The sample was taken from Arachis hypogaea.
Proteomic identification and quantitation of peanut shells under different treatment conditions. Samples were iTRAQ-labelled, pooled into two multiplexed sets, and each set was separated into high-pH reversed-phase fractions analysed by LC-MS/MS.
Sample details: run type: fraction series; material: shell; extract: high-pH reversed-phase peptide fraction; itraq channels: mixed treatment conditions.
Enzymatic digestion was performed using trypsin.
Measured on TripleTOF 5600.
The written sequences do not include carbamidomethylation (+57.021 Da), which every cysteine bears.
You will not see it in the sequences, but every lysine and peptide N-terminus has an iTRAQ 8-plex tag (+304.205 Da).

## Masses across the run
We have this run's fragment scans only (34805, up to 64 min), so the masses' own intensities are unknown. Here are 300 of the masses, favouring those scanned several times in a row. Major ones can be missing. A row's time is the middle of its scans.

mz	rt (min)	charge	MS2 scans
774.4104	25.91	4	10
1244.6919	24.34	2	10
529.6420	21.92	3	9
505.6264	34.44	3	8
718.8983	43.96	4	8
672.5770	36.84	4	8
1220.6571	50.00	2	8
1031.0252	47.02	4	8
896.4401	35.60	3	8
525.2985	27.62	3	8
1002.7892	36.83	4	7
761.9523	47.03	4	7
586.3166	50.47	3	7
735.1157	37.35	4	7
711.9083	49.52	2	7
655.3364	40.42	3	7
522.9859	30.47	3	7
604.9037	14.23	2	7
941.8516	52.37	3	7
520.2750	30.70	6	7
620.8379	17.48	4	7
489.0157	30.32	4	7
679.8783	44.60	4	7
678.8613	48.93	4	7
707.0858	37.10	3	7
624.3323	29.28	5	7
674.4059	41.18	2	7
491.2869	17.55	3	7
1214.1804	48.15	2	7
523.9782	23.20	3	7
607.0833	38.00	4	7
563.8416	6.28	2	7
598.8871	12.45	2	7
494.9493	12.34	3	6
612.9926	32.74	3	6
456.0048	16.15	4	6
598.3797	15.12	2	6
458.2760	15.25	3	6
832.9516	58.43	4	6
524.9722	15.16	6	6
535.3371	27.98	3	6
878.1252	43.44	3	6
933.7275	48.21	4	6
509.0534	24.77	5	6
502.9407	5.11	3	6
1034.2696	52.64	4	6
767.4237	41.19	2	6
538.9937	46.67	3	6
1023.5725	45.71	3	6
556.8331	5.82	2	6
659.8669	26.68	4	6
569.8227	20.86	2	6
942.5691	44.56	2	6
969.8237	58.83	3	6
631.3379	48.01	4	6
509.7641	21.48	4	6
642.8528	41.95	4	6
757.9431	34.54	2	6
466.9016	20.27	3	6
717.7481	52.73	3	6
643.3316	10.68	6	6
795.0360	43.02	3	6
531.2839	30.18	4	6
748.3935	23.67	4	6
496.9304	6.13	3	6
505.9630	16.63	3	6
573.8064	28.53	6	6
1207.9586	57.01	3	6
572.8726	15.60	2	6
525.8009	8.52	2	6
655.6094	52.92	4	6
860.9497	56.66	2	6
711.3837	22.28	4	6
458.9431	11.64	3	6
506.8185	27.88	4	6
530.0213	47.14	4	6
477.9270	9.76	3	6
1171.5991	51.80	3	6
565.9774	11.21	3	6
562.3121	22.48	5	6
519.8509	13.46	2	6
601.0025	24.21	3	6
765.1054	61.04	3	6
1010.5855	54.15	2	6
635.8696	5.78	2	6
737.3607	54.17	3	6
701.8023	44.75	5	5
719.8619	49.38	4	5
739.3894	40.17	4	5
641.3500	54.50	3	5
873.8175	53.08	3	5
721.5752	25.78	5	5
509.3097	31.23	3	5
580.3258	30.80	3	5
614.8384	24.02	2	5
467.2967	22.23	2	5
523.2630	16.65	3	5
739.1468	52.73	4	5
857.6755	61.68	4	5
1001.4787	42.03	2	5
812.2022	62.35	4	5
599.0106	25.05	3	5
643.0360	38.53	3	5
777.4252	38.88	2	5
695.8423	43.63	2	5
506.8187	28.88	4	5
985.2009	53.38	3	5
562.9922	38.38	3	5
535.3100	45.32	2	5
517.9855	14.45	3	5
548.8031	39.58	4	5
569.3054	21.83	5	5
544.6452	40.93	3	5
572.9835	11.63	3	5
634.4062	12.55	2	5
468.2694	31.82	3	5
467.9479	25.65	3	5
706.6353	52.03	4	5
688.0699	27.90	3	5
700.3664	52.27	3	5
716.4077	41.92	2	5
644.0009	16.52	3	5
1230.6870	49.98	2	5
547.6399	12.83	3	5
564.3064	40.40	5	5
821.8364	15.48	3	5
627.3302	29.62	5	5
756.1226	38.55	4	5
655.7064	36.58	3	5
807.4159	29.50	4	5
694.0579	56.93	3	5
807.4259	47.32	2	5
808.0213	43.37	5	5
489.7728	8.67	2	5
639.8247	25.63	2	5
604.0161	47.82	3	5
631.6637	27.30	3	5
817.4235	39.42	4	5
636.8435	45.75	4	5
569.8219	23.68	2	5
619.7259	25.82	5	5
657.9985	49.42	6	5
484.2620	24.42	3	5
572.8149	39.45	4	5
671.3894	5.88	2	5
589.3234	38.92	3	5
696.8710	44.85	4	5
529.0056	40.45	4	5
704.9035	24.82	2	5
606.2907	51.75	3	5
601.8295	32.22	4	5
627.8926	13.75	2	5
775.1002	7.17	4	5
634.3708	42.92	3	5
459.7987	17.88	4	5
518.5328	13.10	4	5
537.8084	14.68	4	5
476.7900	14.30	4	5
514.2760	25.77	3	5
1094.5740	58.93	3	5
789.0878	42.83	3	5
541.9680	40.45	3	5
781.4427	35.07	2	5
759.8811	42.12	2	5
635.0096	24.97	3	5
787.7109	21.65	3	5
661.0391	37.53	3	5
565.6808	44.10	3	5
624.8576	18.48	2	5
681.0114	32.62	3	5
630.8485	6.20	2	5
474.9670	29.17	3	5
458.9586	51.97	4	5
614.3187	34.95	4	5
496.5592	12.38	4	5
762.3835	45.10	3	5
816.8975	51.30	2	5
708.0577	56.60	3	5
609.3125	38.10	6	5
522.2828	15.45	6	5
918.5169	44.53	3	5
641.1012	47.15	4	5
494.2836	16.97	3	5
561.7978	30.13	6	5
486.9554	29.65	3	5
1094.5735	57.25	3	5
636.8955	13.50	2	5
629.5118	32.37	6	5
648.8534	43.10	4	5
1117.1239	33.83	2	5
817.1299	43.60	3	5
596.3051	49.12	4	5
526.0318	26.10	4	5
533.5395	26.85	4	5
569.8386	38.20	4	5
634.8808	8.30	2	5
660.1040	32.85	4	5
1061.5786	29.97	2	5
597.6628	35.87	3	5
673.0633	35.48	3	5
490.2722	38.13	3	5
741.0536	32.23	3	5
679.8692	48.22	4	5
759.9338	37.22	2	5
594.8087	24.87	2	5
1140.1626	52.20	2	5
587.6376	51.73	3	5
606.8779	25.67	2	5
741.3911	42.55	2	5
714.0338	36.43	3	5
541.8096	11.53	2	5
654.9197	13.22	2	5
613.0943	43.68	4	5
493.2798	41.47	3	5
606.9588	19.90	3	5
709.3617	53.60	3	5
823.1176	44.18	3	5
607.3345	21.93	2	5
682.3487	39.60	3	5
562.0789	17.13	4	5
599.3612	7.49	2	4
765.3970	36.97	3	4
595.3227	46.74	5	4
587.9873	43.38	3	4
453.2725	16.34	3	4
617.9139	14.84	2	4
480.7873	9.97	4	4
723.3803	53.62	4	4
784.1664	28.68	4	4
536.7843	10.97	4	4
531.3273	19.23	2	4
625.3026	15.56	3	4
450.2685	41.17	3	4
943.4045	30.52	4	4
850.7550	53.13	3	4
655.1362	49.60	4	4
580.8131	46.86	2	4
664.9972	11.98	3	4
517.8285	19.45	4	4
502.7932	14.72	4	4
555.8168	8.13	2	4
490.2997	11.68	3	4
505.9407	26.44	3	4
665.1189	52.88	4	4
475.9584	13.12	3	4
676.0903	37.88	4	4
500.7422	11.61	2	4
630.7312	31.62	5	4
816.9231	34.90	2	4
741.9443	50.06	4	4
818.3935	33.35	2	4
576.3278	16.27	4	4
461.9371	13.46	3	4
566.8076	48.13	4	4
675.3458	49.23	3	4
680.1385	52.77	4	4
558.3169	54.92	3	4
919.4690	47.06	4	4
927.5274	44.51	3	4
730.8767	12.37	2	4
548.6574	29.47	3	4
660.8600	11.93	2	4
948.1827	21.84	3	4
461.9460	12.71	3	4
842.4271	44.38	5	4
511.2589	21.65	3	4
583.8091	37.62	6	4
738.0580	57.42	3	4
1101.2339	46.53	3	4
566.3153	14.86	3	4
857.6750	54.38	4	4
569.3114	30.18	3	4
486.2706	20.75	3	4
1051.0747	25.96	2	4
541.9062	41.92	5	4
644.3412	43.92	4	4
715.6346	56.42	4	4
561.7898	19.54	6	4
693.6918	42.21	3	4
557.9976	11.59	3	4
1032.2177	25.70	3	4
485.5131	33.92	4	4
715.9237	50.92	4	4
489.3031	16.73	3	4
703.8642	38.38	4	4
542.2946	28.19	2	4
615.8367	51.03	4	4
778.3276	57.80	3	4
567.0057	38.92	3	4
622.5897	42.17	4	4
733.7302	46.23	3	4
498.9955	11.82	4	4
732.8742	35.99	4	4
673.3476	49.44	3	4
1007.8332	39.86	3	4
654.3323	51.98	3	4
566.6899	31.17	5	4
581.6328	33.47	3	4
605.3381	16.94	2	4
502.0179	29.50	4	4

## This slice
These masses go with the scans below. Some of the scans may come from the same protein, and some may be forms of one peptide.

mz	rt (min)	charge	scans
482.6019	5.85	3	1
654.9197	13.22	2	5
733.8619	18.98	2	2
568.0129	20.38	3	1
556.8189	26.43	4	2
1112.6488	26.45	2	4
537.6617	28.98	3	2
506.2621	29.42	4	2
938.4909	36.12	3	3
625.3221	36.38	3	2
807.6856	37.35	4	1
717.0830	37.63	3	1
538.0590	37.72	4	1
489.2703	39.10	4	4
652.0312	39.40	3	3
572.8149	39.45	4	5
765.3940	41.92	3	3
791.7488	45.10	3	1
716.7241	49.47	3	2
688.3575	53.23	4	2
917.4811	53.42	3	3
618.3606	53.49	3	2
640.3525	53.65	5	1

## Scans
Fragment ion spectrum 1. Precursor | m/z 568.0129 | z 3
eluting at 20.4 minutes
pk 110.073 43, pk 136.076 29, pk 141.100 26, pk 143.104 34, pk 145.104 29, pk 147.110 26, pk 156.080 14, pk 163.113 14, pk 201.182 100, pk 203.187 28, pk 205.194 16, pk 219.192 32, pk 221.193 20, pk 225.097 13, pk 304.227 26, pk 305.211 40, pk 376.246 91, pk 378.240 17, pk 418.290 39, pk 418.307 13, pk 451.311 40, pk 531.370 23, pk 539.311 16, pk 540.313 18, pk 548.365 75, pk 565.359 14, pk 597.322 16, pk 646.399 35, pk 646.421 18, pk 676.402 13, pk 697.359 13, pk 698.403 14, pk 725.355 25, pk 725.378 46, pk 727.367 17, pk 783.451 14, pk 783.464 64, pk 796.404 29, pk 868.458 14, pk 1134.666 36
Peak assignments: nothing assigned
Leading candidate: unidentified

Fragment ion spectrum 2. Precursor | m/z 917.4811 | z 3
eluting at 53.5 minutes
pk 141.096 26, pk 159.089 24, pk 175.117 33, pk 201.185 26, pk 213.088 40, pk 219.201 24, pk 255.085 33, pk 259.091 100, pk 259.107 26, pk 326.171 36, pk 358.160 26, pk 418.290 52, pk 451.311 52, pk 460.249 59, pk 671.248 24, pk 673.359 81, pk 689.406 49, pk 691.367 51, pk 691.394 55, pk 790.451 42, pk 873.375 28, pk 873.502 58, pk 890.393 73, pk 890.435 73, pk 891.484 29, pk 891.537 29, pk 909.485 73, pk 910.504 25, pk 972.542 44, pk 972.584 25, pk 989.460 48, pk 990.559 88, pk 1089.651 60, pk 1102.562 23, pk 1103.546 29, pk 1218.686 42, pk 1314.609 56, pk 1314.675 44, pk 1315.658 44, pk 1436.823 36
Peak assignments: 175.117 -> y1, 418.290 -> b1, 460.249 -> y4, 691.394 -> b4, 790.451 -> b5, 873.375 -> y8-NH3, 873.502 -> b6-H2O, 890.393 -> y8, 891.484 -> b6, 972.584 -> b7-H2O, 989.460 -> y9, 990.559 -> b7, 1089.651 -> b8, 1102.562 -> y10, 1218.686 -> b9, 1314.609 -> y12
Leading candidate: IGSEVTVVEFAPDIVPSMDGEVR (prob. 99%)
Protein: Dihydrolipoyl dehydrogenase (Ahy_B01g055422, A0A445AW73)

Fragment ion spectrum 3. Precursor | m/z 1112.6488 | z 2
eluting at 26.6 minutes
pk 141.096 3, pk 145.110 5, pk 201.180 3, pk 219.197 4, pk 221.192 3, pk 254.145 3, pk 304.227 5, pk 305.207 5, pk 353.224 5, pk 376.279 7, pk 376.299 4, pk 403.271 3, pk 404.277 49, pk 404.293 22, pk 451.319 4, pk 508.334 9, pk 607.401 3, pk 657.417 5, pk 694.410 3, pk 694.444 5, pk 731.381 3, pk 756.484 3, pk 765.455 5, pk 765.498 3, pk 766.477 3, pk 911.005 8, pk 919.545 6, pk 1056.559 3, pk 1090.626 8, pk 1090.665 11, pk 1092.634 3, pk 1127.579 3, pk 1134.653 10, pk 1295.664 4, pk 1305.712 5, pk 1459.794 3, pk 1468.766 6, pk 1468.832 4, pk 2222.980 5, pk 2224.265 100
Peak assignments: 254.145 -> int(PGV), 305.207 -> whole tag, 376.279 -> a1, 404.277 -> b1, 451.319 -> y1, 508.334 -> y2, 607.401 -> y3, 657.417 -> b4, 756.484 -> b5, 911.005 -> y15++, 919.545 -> b6, 1090.626 -> y8, 1305.712 -> y10, 1459.794 -> b11, 1468.766 -> y11, 2224.265 -> parent
Leading candidate: VPGVVYTNPEVASVGK (prob. 99%)
Protein: Dihydrolipoyl dehydrogenase (Ahy_B01g055422, A0A445AW73)

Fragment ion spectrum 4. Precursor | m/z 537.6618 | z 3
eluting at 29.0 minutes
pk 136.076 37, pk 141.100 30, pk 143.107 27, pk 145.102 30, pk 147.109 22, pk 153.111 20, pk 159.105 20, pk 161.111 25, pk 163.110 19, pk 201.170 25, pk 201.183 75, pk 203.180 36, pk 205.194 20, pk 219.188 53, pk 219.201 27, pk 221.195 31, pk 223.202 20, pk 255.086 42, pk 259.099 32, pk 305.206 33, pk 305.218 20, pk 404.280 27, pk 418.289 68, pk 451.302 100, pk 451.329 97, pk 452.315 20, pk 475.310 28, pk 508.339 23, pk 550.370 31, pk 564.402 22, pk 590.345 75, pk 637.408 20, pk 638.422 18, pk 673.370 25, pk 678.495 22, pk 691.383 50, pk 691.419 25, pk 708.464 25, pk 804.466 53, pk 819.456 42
Peak assignments: 305.206 -> whole tag, 418.289 -> b1, 475.310 -> b2, 550.370 -> y2, 590.345 -> b3, 637.408 -> y3, 673.370 -> b4-H2O, 691.383 -> b4, 691.419 -> y4-NH3, 804.466 -> b5
Leading candidate: LGDTIVASVK (prob. 99%)
Protein: 50S ribosomal protein (Ahy_A01g004134, A0A445EV02)

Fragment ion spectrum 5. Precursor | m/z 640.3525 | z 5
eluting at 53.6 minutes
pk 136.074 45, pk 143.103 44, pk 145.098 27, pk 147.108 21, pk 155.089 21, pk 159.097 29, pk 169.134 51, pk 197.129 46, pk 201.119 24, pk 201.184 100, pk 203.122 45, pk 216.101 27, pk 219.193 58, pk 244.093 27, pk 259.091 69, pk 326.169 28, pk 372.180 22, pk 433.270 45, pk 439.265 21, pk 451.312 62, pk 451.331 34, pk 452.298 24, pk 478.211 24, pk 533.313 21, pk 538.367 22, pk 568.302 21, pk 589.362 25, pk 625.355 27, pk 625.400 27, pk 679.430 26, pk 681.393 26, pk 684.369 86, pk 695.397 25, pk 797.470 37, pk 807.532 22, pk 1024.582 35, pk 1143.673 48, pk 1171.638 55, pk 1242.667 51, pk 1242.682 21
Peak assignments: 244.093 -> int(GEG), 433.270 -> b1, 451.312 -> y1, 684.369 -> b3, 797.470 -> b4, 1024.582 -> b7, 1171.638 -> b8, 1242.682 -> b9
Leading candidate: QHNLLGGFAFIGEGIPVATGAAFSSK (prob. 85%)
Protein: Pyruvate dehydrogenase E1 component subunit alpha (Ahy_B02g057704, A0A445ACP5)

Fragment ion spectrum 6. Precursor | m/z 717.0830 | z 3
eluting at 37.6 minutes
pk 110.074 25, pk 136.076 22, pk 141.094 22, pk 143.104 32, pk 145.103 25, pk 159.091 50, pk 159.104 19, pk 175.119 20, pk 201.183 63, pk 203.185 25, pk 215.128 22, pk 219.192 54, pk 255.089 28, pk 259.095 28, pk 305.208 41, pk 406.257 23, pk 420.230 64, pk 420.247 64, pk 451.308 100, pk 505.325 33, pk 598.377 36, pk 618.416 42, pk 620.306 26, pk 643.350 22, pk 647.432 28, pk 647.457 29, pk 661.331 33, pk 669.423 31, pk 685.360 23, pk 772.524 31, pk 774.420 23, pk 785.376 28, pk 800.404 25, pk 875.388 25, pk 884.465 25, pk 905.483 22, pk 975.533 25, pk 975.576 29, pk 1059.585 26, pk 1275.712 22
Peak assignments: 159.091 -> imm. W, 406.257 -> b1, 505.325 -> b2, 618.416 -> b3, 647.432 -> y3, 975.576 -> b6, 1275.712 -> b8
Leading candidate: TVLVEEWNVQPVK (prob. 98%)
Protein: protein-serine/threonine phosphatase (Ahy_B03g062670, A0A444ZV74)

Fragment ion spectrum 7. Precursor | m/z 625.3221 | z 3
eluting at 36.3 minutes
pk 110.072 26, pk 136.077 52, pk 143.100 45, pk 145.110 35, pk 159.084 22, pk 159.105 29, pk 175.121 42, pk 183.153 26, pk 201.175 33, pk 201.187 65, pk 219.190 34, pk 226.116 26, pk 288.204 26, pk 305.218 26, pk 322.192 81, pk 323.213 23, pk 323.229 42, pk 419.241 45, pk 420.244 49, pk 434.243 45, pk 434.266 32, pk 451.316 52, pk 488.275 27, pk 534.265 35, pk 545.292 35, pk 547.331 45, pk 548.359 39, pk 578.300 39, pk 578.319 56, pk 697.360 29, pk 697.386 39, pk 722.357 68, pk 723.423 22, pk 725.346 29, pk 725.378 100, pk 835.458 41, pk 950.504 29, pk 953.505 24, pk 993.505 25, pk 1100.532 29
Peak assignments: 175.121 -> y1, 288.204 -> y2, 419.241 -> y3, 420.244 -> b1, 534.265 -> y4, 578.300 -> b3, 697.386 -> a4, 722.357 -> y6, 725.378 -> b4, 950.504 -> b7-H2O, 993.505 -> y9
Leading candidate: DTGFVGSALTSN(deam)MIR (prob. 98%)
Protein: Methanethiol oxidase (Ahy_B04g069106, A0A444ZBQ0)

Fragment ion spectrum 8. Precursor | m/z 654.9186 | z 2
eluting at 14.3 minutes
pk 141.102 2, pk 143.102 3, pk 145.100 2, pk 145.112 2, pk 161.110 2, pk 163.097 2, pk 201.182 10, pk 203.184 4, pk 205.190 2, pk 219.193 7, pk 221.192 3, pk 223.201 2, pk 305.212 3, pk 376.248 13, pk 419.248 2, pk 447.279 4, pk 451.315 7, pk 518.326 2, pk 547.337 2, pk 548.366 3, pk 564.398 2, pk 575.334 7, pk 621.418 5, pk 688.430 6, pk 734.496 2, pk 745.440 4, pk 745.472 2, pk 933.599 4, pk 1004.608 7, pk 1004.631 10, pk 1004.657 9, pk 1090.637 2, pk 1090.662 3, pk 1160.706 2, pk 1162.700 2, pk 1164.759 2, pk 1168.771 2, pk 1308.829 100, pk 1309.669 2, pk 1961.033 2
Peak assignments: 305.212 -> whole tag, 376.248 -> b1, 447.279 -> b2, 451.315 -> y1, 547.337 -> a3, 564.398 -> y2, 575.334 -> b3, 621.418 -> y3, 688.430 -> b4, 734.496 -> y4, 745.440 -> b5, 933.599 -> y6, 1308.829 -> parent
Leading candidate: AAQLGLK (prob. 90%)
Protein: Dihydrolipoyl dehydrogenase (Ahy_B01g055422, A0A445AW73)

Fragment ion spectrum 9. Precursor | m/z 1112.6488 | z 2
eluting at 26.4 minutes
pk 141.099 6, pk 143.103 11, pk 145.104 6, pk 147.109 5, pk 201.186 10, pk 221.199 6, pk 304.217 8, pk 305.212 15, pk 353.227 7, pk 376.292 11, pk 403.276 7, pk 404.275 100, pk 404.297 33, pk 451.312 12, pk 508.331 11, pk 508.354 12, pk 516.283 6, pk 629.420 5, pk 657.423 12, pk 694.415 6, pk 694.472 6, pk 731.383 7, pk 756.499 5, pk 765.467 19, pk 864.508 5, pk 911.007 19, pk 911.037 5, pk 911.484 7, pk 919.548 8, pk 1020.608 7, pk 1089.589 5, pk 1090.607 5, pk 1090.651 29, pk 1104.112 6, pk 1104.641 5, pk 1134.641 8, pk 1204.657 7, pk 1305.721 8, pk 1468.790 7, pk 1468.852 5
The same precursor as scan 3 and at about the same time. Recurring here: scan 3's b4, b5, b6, y1, y2, y10, y11 and y15++.
Peak assignments: 305.212 -> whole tag, 376.292 -> a1, 404.275 -> b1, 451.312 -> y1, 508.331 -> y2, 516.283 -> int(PGVVY), 657.423 -> b4, 756.499 -> b5, 765.467 -> y5, 911.007 -> y15++, 919.548 -> b6, 1020.608 -> b7, 1090.651 -> y8, 1104.112 -> parent-NH3++, 1134.641 -> b8, 1305.721 -> y10, 1468.790 -> y11
Leading candidate: VPGVVYTNPEVASVGK (prob. 99%)
Protein: Dihydrolipoyl dehydrogenase (Ahy_B01g055422, A0A445AW73)

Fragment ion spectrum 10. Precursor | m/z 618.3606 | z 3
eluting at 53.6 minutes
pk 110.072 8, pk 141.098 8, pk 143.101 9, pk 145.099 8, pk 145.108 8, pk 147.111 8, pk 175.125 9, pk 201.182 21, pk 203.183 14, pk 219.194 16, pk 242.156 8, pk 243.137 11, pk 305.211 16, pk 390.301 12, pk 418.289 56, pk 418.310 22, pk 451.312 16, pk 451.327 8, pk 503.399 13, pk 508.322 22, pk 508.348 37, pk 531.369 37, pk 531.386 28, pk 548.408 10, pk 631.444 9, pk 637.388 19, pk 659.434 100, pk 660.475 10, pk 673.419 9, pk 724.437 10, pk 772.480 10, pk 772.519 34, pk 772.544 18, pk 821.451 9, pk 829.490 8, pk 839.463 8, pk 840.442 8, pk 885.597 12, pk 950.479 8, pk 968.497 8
Peak assignments: 305.211 -> whole tag, 390.301 -> a1, 418.289 -> b1, 451.312 -> y1, 508.348 -> y2, 531.386 -> b2, 631.444 -> a3, 637.388 -> y3, 659.434 -> b3, 772.519 -> b4, 885.597 -> b5, 950.479 -> y6-H2O, 968.497 -> y6
Leading candidate: LLQILEDSEGK (prob. 99%)
Protein: Strictosidine synthase conserved region domain-containing protein (Ahy_B03g067198, A0A445A659)

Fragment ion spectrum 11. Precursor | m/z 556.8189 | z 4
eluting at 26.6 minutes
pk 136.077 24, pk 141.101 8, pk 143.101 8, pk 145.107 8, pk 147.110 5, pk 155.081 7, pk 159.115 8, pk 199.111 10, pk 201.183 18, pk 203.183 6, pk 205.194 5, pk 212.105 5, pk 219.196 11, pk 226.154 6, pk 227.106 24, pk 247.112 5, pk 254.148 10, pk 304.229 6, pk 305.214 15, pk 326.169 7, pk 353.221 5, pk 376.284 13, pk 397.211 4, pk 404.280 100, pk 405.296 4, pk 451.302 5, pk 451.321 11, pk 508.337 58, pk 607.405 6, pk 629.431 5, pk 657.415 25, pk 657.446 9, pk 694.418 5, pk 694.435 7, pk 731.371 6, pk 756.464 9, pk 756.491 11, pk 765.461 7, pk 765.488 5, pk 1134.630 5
Same neutral mass as scan 3, in a different charge state and at about the same time. Recurring here: that scan's b1, b4, b5, y1, y2 and y3.
Peak assignments: 136.077 -> imm. Y, 155.081 -> int(PG), 254.148 -> int(PGV), 305.214 -> whole tag, 326.169 -> int(PEV), 376.284 -> a1, 404.280 -> b1, 451.321 -> y1, 508.337 -> y2, 607.405 -> y3, 657.415 -> b4, 694.435 -> y4, 756.491 -> b5, 765.488 -> y5, 1134.630 -> b8
Leading candidate: VPGVVYTNPEVASVGK (prob. 99%)
Protein: Dihydrolipoyl dehydrogenase (Ahy_B01g055422, A0A445AW73)

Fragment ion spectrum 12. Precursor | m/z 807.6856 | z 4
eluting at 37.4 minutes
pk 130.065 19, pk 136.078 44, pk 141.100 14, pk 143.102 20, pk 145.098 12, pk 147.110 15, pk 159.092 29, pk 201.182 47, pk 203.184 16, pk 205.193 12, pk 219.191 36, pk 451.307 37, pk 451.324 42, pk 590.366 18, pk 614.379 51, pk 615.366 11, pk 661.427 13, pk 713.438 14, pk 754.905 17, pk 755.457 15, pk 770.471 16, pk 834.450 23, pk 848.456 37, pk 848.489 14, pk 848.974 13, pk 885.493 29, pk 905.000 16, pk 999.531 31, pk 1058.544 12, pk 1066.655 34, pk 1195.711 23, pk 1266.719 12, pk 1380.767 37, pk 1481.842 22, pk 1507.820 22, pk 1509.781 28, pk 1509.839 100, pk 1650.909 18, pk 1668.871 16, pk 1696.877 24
Peak assignments: 136.078 -> imm. Y, 159.092 -> imm. W, 451.324 -> y1, 614.379 -> y2, 713.438 -> y3, 770.471 -> y4, 848.456 -> b9++, 885.493 -> y5, 905.000 -> b10++, 999.531 -> y6, 1058.544 -> b13++, 1066.655 -> b4, 1195.711 -> b5, 1266.719 -> b6, 1380.767 -> b7, 1481.842 -> a8, 1509.839 -> b8
Leading candidate: TKIDEANEWIYSGINN(deam)GVYK (prob. 90%)
Protein: GST C-terminal domain-containing protein (Ahy_B04g070758, A0A444ZJ26)

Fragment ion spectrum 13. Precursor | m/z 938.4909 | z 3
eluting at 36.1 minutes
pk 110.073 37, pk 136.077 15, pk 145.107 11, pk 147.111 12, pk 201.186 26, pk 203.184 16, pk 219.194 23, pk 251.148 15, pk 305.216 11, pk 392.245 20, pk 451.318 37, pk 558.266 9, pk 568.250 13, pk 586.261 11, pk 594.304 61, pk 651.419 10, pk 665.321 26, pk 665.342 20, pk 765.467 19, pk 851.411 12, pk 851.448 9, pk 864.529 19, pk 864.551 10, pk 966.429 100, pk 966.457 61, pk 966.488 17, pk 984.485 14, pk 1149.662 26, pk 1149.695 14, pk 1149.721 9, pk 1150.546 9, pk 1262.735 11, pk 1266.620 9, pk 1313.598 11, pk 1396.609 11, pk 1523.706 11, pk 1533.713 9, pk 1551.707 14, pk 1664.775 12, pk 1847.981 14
Peak assignments: 392.245 -> b1, 451.318 -> y1, 594.304 -> b3
Leading candidate: SSDWADM(ox)VDGFQKSALK (prob. 85%)
Protein: Uncharacterized protein (Ahy_B01g051872, A0A445AN76)

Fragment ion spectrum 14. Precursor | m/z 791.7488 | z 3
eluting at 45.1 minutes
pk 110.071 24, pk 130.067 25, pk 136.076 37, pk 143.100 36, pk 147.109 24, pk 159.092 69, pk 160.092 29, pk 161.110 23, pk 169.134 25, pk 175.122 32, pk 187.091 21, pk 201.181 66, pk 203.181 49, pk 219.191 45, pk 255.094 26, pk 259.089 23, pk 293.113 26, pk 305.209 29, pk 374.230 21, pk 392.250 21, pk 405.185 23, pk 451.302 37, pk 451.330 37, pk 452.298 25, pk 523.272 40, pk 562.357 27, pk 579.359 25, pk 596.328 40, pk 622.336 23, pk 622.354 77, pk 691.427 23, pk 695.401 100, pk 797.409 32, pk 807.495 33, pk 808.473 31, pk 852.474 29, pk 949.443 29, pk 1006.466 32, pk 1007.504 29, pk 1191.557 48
Peak assignments: nothing assigned
Leading candidate: no peptide assigned

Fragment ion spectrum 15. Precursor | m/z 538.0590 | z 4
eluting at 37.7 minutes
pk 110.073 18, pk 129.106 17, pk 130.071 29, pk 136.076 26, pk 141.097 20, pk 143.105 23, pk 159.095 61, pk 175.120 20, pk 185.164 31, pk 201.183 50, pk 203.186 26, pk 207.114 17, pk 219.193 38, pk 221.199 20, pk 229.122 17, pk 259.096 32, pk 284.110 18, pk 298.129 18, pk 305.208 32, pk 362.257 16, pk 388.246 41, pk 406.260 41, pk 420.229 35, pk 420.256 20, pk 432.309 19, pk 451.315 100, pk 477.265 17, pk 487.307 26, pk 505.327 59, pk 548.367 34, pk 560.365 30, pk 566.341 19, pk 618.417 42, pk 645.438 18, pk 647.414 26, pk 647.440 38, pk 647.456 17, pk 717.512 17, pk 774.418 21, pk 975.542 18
The same neutral mass as scan 6, at another charge and at about the same time. Shared peaks include scan 6's b1, b2, b3 and y3.
Peak assignments: 159.095 -> imm. W, 388.246 -> y4++, 406.260 -> b1, 451.315 -> y1, 505.327 -> b2, 618.417 -> b3, 647.440 -> y3
Leading candidate: TVLVEEWNVQPVK (prob. 99%)
Protein: protein-serine/threonine phosphatase (Ahy_B03g062670, A0A444ZV74)

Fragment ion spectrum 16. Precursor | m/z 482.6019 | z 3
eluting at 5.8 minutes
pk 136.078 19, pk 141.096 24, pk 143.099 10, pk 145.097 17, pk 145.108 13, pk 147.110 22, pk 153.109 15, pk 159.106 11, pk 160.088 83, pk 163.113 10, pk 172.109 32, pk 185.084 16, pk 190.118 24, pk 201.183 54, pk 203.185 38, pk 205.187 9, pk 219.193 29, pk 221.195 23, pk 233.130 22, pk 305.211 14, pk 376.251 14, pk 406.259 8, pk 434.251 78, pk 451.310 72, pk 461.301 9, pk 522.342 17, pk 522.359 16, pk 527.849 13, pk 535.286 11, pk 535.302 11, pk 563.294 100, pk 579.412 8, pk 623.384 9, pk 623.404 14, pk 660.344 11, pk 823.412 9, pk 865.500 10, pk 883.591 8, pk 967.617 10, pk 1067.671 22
Peak assignments: 136.078 -> imm. Y, 305.211 -> whole tag, 406.259 -> a1, 434.251 -> b1, 451.310 -> y1, 522.359 -> y2, 535.302 -> a2, 563.294 -> b2, 623.404 -> y3, 660.344 -> b3, 823.412 -> b4, 865.500 -> y5-H2O
Leading candidate: EEPYTAK (prob. 90%)
Protein: Galactokinase (Ahy_A01g001101, A0A445EM30)

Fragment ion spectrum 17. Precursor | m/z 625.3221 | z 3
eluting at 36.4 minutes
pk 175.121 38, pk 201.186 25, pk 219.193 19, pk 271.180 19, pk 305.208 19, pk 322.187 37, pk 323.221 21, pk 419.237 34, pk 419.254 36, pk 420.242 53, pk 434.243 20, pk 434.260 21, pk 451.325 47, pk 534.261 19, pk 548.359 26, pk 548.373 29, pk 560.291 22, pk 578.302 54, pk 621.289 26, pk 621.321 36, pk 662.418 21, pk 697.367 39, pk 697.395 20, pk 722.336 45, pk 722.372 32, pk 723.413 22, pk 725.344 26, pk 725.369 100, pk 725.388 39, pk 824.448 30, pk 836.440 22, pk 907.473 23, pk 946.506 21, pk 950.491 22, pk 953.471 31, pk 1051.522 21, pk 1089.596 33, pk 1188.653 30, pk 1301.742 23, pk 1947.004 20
The same precursor as scan 7 and at about the same time. Shared peaks include scan 7's b1, b3, b4, y1, y3 and y4.
Peak assignments: 175.121 -> y1, 271.180 -> y2-NH3, 305.208 -> whole tag, 419.237 -> y3, 420.242 -> b1, 534.261 -> y4, 560.291 -> b3-H2O, 578.302 -> b3, 621.289 -> y5, 722.336 -> y6, 725.369 -> b4, 824.448 -> b5, 950.491 -> b7-H2O
Leading candidate: DTGFVGSALTSN(deam)MIR (prob. 99%)
Protein: Methanethiol oxidase (Ahy_B04g069106, A0A444ZBQ0)

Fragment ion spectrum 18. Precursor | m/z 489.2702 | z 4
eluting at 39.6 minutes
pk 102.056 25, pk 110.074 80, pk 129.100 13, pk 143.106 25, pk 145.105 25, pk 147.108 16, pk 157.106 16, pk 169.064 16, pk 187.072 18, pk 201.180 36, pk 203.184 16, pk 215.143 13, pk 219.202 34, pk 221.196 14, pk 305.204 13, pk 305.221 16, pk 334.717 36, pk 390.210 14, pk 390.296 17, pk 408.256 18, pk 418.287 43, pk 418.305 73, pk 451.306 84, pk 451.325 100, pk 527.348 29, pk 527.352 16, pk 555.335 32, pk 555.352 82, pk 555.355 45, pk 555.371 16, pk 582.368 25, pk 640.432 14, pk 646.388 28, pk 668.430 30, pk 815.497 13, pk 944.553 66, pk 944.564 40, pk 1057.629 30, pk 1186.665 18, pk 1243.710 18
Peak assignments: 102.056 -> imm. E, 110.074 -> imm. H, 187.072 -> int(EG), 334.717 -> b3++, 390.296 -> a1, 408.256 -> b4++, 451.325 -> y1, 527.352 -> a2, 555.355 -> b2, 582.368 -> y2, 668.430 -> b3, 815.497 -> b4, 944.553 -> b5, 1057.629 -> b6, 1186.665 -> b7, 1243.710 -> b8
Leading candidate: LHLFELEGEMK (prob. 99%)
Protein: Uncharacterized protein (Ahy_B10g106331, A0A444XAI2)

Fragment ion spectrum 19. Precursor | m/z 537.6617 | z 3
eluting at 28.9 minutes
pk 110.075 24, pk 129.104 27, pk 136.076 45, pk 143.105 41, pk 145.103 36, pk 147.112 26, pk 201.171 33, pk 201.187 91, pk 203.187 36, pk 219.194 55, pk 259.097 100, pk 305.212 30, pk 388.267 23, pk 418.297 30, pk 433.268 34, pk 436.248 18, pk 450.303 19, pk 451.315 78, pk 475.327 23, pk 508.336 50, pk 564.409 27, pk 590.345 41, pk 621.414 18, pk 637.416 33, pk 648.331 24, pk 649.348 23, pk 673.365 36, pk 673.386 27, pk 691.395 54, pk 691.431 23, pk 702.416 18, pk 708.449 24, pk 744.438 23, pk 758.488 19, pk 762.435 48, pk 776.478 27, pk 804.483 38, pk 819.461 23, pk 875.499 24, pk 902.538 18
Same precursor as scan 4 and at about the same time. Shared peaks include that scan's b1, b3, b4, b5 and y3.
Peak assignments: 305.212 -> whole tag, 418.297 -> b1, 451.315 -> y1, 475.327 -> b2, 590.345 -> b3, 637.416 -> y3, 673.386 -> b4-H2O, 691.395 -> b4, 691.431 -> y4-NH3, 708.449 -> y4, 776.478 -> a5, 804.483 -> b5
Leading candidate: LGDTIVASVK (prob. 99%)
Protein: 50S ribosomal protein (Ahy_A01g004134, A0A445EV02)

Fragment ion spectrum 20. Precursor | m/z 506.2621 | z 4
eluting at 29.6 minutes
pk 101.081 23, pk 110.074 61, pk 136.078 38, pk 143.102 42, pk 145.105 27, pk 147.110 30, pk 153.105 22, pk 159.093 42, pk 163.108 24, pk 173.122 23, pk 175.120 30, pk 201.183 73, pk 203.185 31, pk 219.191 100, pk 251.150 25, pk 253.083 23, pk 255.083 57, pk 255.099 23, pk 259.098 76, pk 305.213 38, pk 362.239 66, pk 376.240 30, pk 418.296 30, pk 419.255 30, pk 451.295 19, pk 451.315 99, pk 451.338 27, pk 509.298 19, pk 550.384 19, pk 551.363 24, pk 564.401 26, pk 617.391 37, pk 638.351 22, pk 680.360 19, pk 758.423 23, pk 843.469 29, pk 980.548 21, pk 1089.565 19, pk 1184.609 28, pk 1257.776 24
Peak assignments: 110.074 -> imm. H, 305.213 -> whole tag, 362.239 -> b1, 451.315 -> y1, 509.298 -> b2, 638.351 -> b3, 980.548 -> y6
Leading candidate: GFEEAFGHGFSTK (prob. 35%)
Protein: Uncharacterized protein (Ahy_B10g106331, A0A444XAI2), if the peptide is right

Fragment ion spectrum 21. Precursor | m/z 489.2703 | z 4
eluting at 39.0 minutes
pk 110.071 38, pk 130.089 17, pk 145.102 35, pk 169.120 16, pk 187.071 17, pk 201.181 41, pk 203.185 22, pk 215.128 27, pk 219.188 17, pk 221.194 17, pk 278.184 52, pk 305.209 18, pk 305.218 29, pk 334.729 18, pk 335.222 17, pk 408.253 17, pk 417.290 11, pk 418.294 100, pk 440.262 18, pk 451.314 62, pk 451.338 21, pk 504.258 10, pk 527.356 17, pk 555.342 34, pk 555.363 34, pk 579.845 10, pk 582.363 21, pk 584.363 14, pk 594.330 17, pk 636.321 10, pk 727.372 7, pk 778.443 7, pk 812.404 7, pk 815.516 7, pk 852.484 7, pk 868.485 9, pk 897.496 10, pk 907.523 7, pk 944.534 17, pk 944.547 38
The same precursor as scan 18. Recurring here: scan 18's b2, b4, b4++, b5, y1 and y2.
Peak assignments: 110.071 -> imm. H, 187.071 -> int(EG), 278.184 -> b2++, 334.729 -> b3++, 408.253 -> b4++, 418.294 -> b1, 451.314 -> y1, 527.356 -> a2, 555.363 -> b2, 582.363 -> y2, 815.516 -> b4, 944.547 -> b5
Leading candidate: LHLFELEGEMK (prob. 99%)
Protein: Uncharacterized protein (Ahy_B10g106331, A0A444XAI2)

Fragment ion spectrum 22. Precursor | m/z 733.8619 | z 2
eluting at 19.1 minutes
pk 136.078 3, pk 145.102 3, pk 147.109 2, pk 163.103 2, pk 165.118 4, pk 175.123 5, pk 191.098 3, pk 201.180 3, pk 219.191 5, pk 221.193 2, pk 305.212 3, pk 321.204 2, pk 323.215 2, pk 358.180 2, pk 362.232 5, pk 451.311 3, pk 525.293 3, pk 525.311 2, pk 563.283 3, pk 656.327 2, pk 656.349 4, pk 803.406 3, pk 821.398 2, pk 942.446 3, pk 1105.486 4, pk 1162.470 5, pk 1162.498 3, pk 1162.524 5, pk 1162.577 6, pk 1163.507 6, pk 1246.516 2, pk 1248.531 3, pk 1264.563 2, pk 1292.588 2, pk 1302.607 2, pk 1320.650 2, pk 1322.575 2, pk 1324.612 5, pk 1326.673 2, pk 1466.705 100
Peak assignments: 136.078 -> imm. Y, 305.212 -> whole tag, 362.232 -> b1, 525.293 -> b2, 563.283 -> y5, 656.327 -> b3, 803.406 -> b4, 942.446 -> y8, 1105.486 -> y9, 1292.588 -> b9, 1466.705 -> parent
Leading candidate: GYMFTTSAER (prob. 90%)
Protein: a variant or close relative of Actin (Ahy_A05g023586, A0A445D3V7)

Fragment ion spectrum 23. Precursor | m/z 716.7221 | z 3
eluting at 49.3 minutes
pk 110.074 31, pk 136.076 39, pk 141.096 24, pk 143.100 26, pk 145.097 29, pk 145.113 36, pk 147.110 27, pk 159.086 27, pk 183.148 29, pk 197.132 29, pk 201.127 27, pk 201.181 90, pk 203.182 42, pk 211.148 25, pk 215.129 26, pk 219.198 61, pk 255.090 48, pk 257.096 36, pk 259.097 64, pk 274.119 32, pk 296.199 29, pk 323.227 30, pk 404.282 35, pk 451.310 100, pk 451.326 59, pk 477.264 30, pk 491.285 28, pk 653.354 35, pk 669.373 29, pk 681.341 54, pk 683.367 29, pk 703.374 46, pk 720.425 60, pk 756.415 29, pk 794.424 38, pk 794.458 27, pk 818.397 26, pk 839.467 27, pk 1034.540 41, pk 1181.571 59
Peak assignments: 451.326 -> y1, 477.264 -> b2, 653.354 -> a4, 669.373 -> y9-NH3++, 681.341 -> b4, 794.424 -> b5, 794.458 -> y4-NH3
Leading candidate: GN(deam)GFLLLDSDFNVK (prob. 40%)
Protein: Methanethiol oxidase (Ahy_B04g069106, A0A444ZBQ0), if the peptide is right

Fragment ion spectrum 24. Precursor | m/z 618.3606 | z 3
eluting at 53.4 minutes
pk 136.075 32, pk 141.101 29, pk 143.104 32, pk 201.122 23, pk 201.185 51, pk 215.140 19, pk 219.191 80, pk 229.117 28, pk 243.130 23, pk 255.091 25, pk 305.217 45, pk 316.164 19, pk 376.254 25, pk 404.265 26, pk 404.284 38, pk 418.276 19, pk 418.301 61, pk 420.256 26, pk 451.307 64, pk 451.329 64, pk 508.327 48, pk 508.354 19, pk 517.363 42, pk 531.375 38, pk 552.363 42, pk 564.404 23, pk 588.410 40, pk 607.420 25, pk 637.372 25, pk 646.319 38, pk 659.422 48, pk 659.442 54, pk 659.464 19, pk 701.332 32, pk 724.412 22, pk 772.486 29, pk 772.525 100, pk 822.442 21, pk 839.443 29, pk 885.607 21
Same precursor as scan 10 and at about the same time. Shared peaks include that scan's b1, b2, b3, b4 and b5.
Peak assignments: 418.301 -> b1, 531.375 -> b2, 637.372 -> y3, 659.442 -> b3, 724.412 -> y4, 772.525 -> b4, 839.443 -> y5, 885.607 -> b5
Leading candidate: LLQILEDSEGK (prob. 99%)
Protein: Strictosidine synthase conserved region domain-containing protein (Ahy_B03g067198, A0A445A659)

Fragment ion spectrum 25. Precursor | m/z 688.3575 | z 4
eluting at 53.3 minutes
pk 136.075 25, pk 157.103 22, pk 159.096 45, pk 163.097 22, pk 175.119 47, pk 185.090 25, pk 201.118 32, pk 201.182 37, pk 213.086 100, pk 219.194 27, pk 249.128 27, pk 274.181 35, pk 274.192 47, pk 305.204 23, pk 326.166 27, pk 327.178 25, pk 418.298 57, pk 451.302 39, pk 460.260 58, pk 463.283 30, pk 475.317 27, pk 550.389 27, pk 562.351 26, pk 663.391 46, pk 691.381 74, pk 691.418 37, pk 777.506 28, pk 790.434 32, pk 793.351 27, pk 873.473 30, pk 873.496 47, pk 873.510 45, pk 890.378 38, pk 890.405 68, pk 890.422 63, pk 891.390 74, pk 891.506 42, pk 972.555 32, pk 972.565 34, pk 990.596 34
The same neutral mass as scan 2, at another charge and at about the same time. The peaks in common include scan 2's b1, b4, y1, y4 and y8.
Peak assignments: 175.119 -> y1, 274.192 -> y2, 418.298 -> b1, 460.260 -> y4, 475.317 -> b2, 562.351 -> b3, 691.381 -> b4, 793.351 -> y7, 873.496 -> b6-H2O, 890.405 -> y8, 891.506 -> b6, 972.565 -> b7-H2O, 990.596 -> b7
Leading candidate: IGSEVTVVEFAPDIVPSMDGEVR (prob. 99%)
Protein: Dihydrolipoyl dehydrogenase (Ahy_B01g055422, A0A445AW73)

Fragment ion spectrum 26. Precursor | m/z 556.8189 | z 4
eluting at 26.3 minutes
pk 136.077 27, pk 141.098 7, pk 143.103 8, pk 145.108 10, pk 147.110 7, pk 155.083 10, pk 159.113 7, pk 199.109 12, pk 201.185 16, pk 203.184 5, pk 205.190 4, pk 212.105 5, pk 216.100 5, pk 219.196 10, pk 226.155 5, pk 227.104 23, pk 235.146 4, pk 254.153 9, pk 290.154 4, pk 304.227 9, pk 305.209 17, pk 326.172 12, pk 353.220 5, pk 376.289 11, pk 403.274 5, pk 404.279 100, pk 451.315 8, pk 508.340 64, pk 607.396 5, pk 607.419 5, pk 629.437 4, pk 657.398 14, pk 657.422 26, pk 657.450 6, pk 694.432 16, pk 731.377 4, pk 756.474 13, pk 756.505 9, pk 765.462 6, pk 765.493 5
Same precursor as scan 11 and at about the same time. Recurring here: scan 11's b1, b4, b5, y1, y2, y3 and y4.
Peak assignments: 136.077 -> imm. Y, 155.083 -> int(PG), 199.109 -> int(PE-CO), 227.104 -> int(PE), 305.209 -> whole tag, 326.172 -> int(PEV), 353.220 -> int(PGVV), 376.289 -> a1, 404.279 -> b1, 451.315 -> y1, 508.340 -> y2, 607.419 -> y3, 657.422 -> b4, 694.432 -> y4, 756.505 -> b5, 765.462 -> y5
Leading candidate: VPGVVYTNPEVASVGK (prob. 99%)
Protein: Dihydrolipoyl dehydrogenase (Ahy_B01g055422, A0A445AW73)

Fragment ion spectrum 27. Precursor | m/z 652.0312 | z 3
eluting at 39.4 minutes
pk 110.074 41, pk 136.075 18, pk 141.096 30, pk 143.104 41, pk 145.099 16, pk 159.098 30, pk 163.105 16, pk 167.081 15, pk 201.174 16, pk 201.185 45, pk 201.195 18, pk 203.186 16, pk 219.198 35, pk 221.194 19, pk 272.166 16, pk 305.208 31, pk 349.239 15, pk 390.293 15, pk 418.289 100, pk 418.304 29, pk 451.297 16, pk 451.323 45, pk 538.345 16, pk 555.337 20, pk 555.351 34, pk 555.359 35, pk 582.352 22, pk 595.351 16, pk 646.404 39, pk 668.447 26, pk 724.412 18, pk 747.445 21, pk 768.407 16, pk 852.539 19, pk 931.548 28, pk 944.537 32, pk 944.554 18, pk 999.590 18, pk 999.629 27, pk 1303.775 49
Same neutral mass as scan 21, at another charge and at about the same time. The peaks in common include scan 21's b1, b2, b5, y1 and y2.
Peak assignments: 110.074 -> imm. H, 418.304 -> b1, 451.323 -> y1, 555.359 -> b2, 582.352 -> y2, 668.447 -> b3, 944.554 -> b5
Leading candidate: LHLFELEGEMK (prob. 99%)
Protein: Uncharacterized protein (Ahy_B10g106331, A0A444XAI2)

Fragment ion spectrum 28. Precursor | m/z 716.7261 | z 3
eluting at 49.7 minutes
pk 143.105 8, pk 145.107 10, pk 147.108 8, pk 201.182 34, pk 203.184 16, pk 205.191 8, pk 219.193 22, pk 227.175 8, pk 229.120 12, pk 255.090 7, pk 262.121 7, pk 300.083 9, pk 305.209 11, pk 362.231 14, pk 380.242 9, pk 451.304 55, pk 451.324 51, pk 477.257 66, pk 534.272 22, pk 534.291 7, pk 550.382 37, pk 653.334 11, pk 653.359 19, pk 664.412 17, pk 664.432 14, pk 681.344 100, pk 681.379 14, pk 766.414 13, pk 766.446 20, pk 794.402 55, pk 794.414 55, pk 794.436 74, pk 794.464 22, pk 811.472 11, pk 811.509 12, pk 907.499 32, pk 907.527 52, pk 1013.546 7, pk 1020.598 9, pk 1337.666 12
Peak assignments: 227.175 -> int(LL), 305.209 -> whole tag, 362.231 -> b1, 451.324 -> y1, 477.257 -> b2, 534.291 -> b3, 550.382 -> y2, 664.432 -> y3, 681.344 -> b4, 794.436 -> b5, 794.464 -> y4-NH3, 811.509 -> y4, 907.527 -> b6, 1013.546 -> y6, 1020.598 -> b7, 1337.666 -> b10
Leading candidate: GN(deam)GFLLLDSDFNVK (prob. 99%)
Protein: Methanethiol oxidase (Ahy_B04g069106, A0A444ZBQ0)

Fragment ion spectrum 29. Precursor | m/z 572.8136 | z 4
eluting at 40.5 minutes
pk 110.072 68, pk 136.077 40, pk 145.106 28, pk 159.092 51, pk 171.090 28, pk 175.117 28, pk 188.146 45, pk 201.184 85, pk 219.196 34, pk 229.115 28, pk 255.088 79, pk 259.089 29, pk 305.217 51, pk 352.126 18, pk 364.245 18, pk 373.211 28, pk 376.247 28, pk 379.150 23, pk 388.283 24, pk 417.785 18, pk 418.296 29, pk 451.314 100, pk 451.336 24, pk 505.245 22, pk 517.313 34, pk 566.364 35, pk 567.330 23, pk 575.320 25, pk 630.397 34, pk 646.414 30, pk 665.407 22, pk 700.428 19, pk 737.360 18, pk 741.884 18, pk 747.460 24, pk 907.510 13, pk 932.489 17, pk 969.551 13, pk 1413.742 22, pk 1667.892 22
Peak assignments: nothing assigned
Leading candidate: none found

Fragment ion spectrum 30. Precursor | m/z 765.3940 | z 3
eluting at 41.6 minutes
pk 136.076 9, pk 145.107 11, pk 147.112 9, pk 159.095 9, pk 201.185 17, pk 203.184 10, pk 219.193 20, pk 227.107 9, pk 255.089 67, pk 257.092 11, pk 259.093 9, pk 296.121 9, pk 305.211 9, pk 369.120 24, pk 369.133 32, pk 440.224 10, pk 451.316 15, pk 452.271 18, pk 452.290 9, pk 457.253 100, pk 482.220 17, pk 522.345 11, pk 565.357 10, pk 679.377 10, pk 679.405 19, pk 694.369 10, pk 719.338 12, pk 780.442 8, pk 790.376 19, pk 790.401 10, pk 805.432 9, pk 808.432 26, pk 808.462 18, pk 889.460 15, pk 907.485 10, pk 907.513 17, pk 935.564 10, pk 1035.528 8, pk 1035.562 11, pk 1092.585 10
Peak assignments: 305.211 -> whole tag, 440.224 -> y4-NH3, 452.271 -> b1, 457.253 -> y4, 565.357 -> b2, 679.405 -> b3, 719.338 -> y6, 790.376 -> y7, 808.462 -> b4, 889.460 -> y8, 907.513 -> b5, 1035.562 -> b6, 1092.585 -> b7
Leading candidate: FLNEVQGPESVAFDPQGR (prob. 99%)
Protein: Strictosidine synthase conserved region domain-containing protein (Ahy_B03g067198, A0A445A659)

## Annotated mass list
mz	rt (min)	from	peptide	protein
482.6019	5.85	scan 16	EEPYTAK	Galactokinase (A0A445EM30)
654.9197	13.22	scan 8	AAQLGLK	Dihydrolipoyl dehydrogenase (A0A445AW73)
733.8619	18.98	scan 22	GYMFTTSAER	a variant or close relative of Actin (A0A445D3V7)
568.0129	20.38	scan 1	unlabelled	-
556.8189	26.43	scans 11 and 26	VPGVVYTNPEVASVGK	Dihydrolipoyl dehydrogenase (A0A445AW73)
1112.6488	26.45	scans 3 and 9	VPGVVYTNPEVASVGK	Dihydrolipoyl dehydrogenase (A0A445AW73)
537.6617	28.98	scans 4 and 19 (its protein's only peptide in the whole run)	LGDTIVASVK	50S ribosomal protein (A0A445EV02) (rests on one peptide)
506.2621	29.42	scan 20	GFEEAFGHGFSTK (only a guess)	Uncharacterized protein (A0A444XAI2), if the peptide is right
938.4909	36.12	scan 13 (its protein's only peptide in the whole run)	SSDWADM(ox)VDGFQKSALK	Uncharacterized protein (A0A445AN76) (rests on one peptide)
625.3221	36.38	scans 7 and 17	DTGFVGSALTSN(deam)MIR	Methanethiol oxidase (A0A444ZBQ0)
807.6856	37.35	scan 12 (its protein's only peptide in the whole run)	TKIDEANEWIYSGINN(deam)GVYK	GST C-terminal domain-containing protein (A0A444ZJ26) (rests on one peptide)
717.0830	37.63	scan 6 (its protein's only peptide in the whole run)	TVLVEEWNVQPVK	protein-serine/threonine phosphatase (A0A444ZV74) (rests on one peptide)
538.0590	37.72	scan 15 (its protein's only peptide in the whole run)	TVLVEEWNVQPVK	protein-serine/threonine phosphatase (A0A444ZV74) (rests on one peptide)
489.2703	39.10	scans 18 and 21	LHLFELEGEMK	Uncharacterized protein (A0A444XAI2)
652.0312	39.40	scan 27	LHLFELEGEMK	Uncharacterized protein (A0A444XAI2)
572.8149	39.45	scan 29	unlabelled	-
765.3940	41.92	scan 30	FLNEVQGPESVAFDPQGR	Strictosidine synthase conserved region domain-containing protein (A0A445A659)
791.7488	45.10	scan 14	unlabelled	-
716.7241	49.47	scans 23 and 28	GN(deam)GFLLLDSDFNVK	Methanethiol oxidase (A0A444ZBQ0)
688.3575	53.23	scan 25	IGSEVTVVEFAPDIVPSMDGEVR	Dihydrolipoyl dehydrogenase (A0A445AW73)
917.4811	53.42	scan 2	IGSEVTVVEFAPDIVPSMDGEVR	Dihydrolipoyl dehydrogenase (A0A445AW73)
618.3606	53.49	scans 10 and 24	LLQILEDSEGK	Strictosidine synthase conserved region domain-containing protein (A0A445A659)
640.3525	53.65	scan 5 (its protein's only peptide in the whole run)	QHNLLGGFAFIGEGIPVATGAAFSSK	Pyruvate dehydrogenase E1 component subunit alpha (A0A445ACP5) (rests on one peptide)

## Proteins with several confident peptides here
- Scans 2, 3, 8, 9, 11, 25 and 26: 3 peptides of Dihydrolipoyl dehydrogenase (Ahy_B01g055422, A0A445AW73). These scans cover residues 64-70, 238-260 and 390-405 of its 509 residues.
- Scans 7, 17 and 28: 2 peptides of Methanethiol oxidase (Ahy_B04g069106, A0A444ZBQ0). These scans cover residues 167-180 and 288-302 of its 498 residues. Scan 23 may belong here too.
- Scans 10, 24 and 30: 2 peptides of Strictosidine synthase conserved region domain-containing protein (Ahy_B03g067198, A0A445A659). These scans cover residues 64-81 and 352-362 of its 393 residues.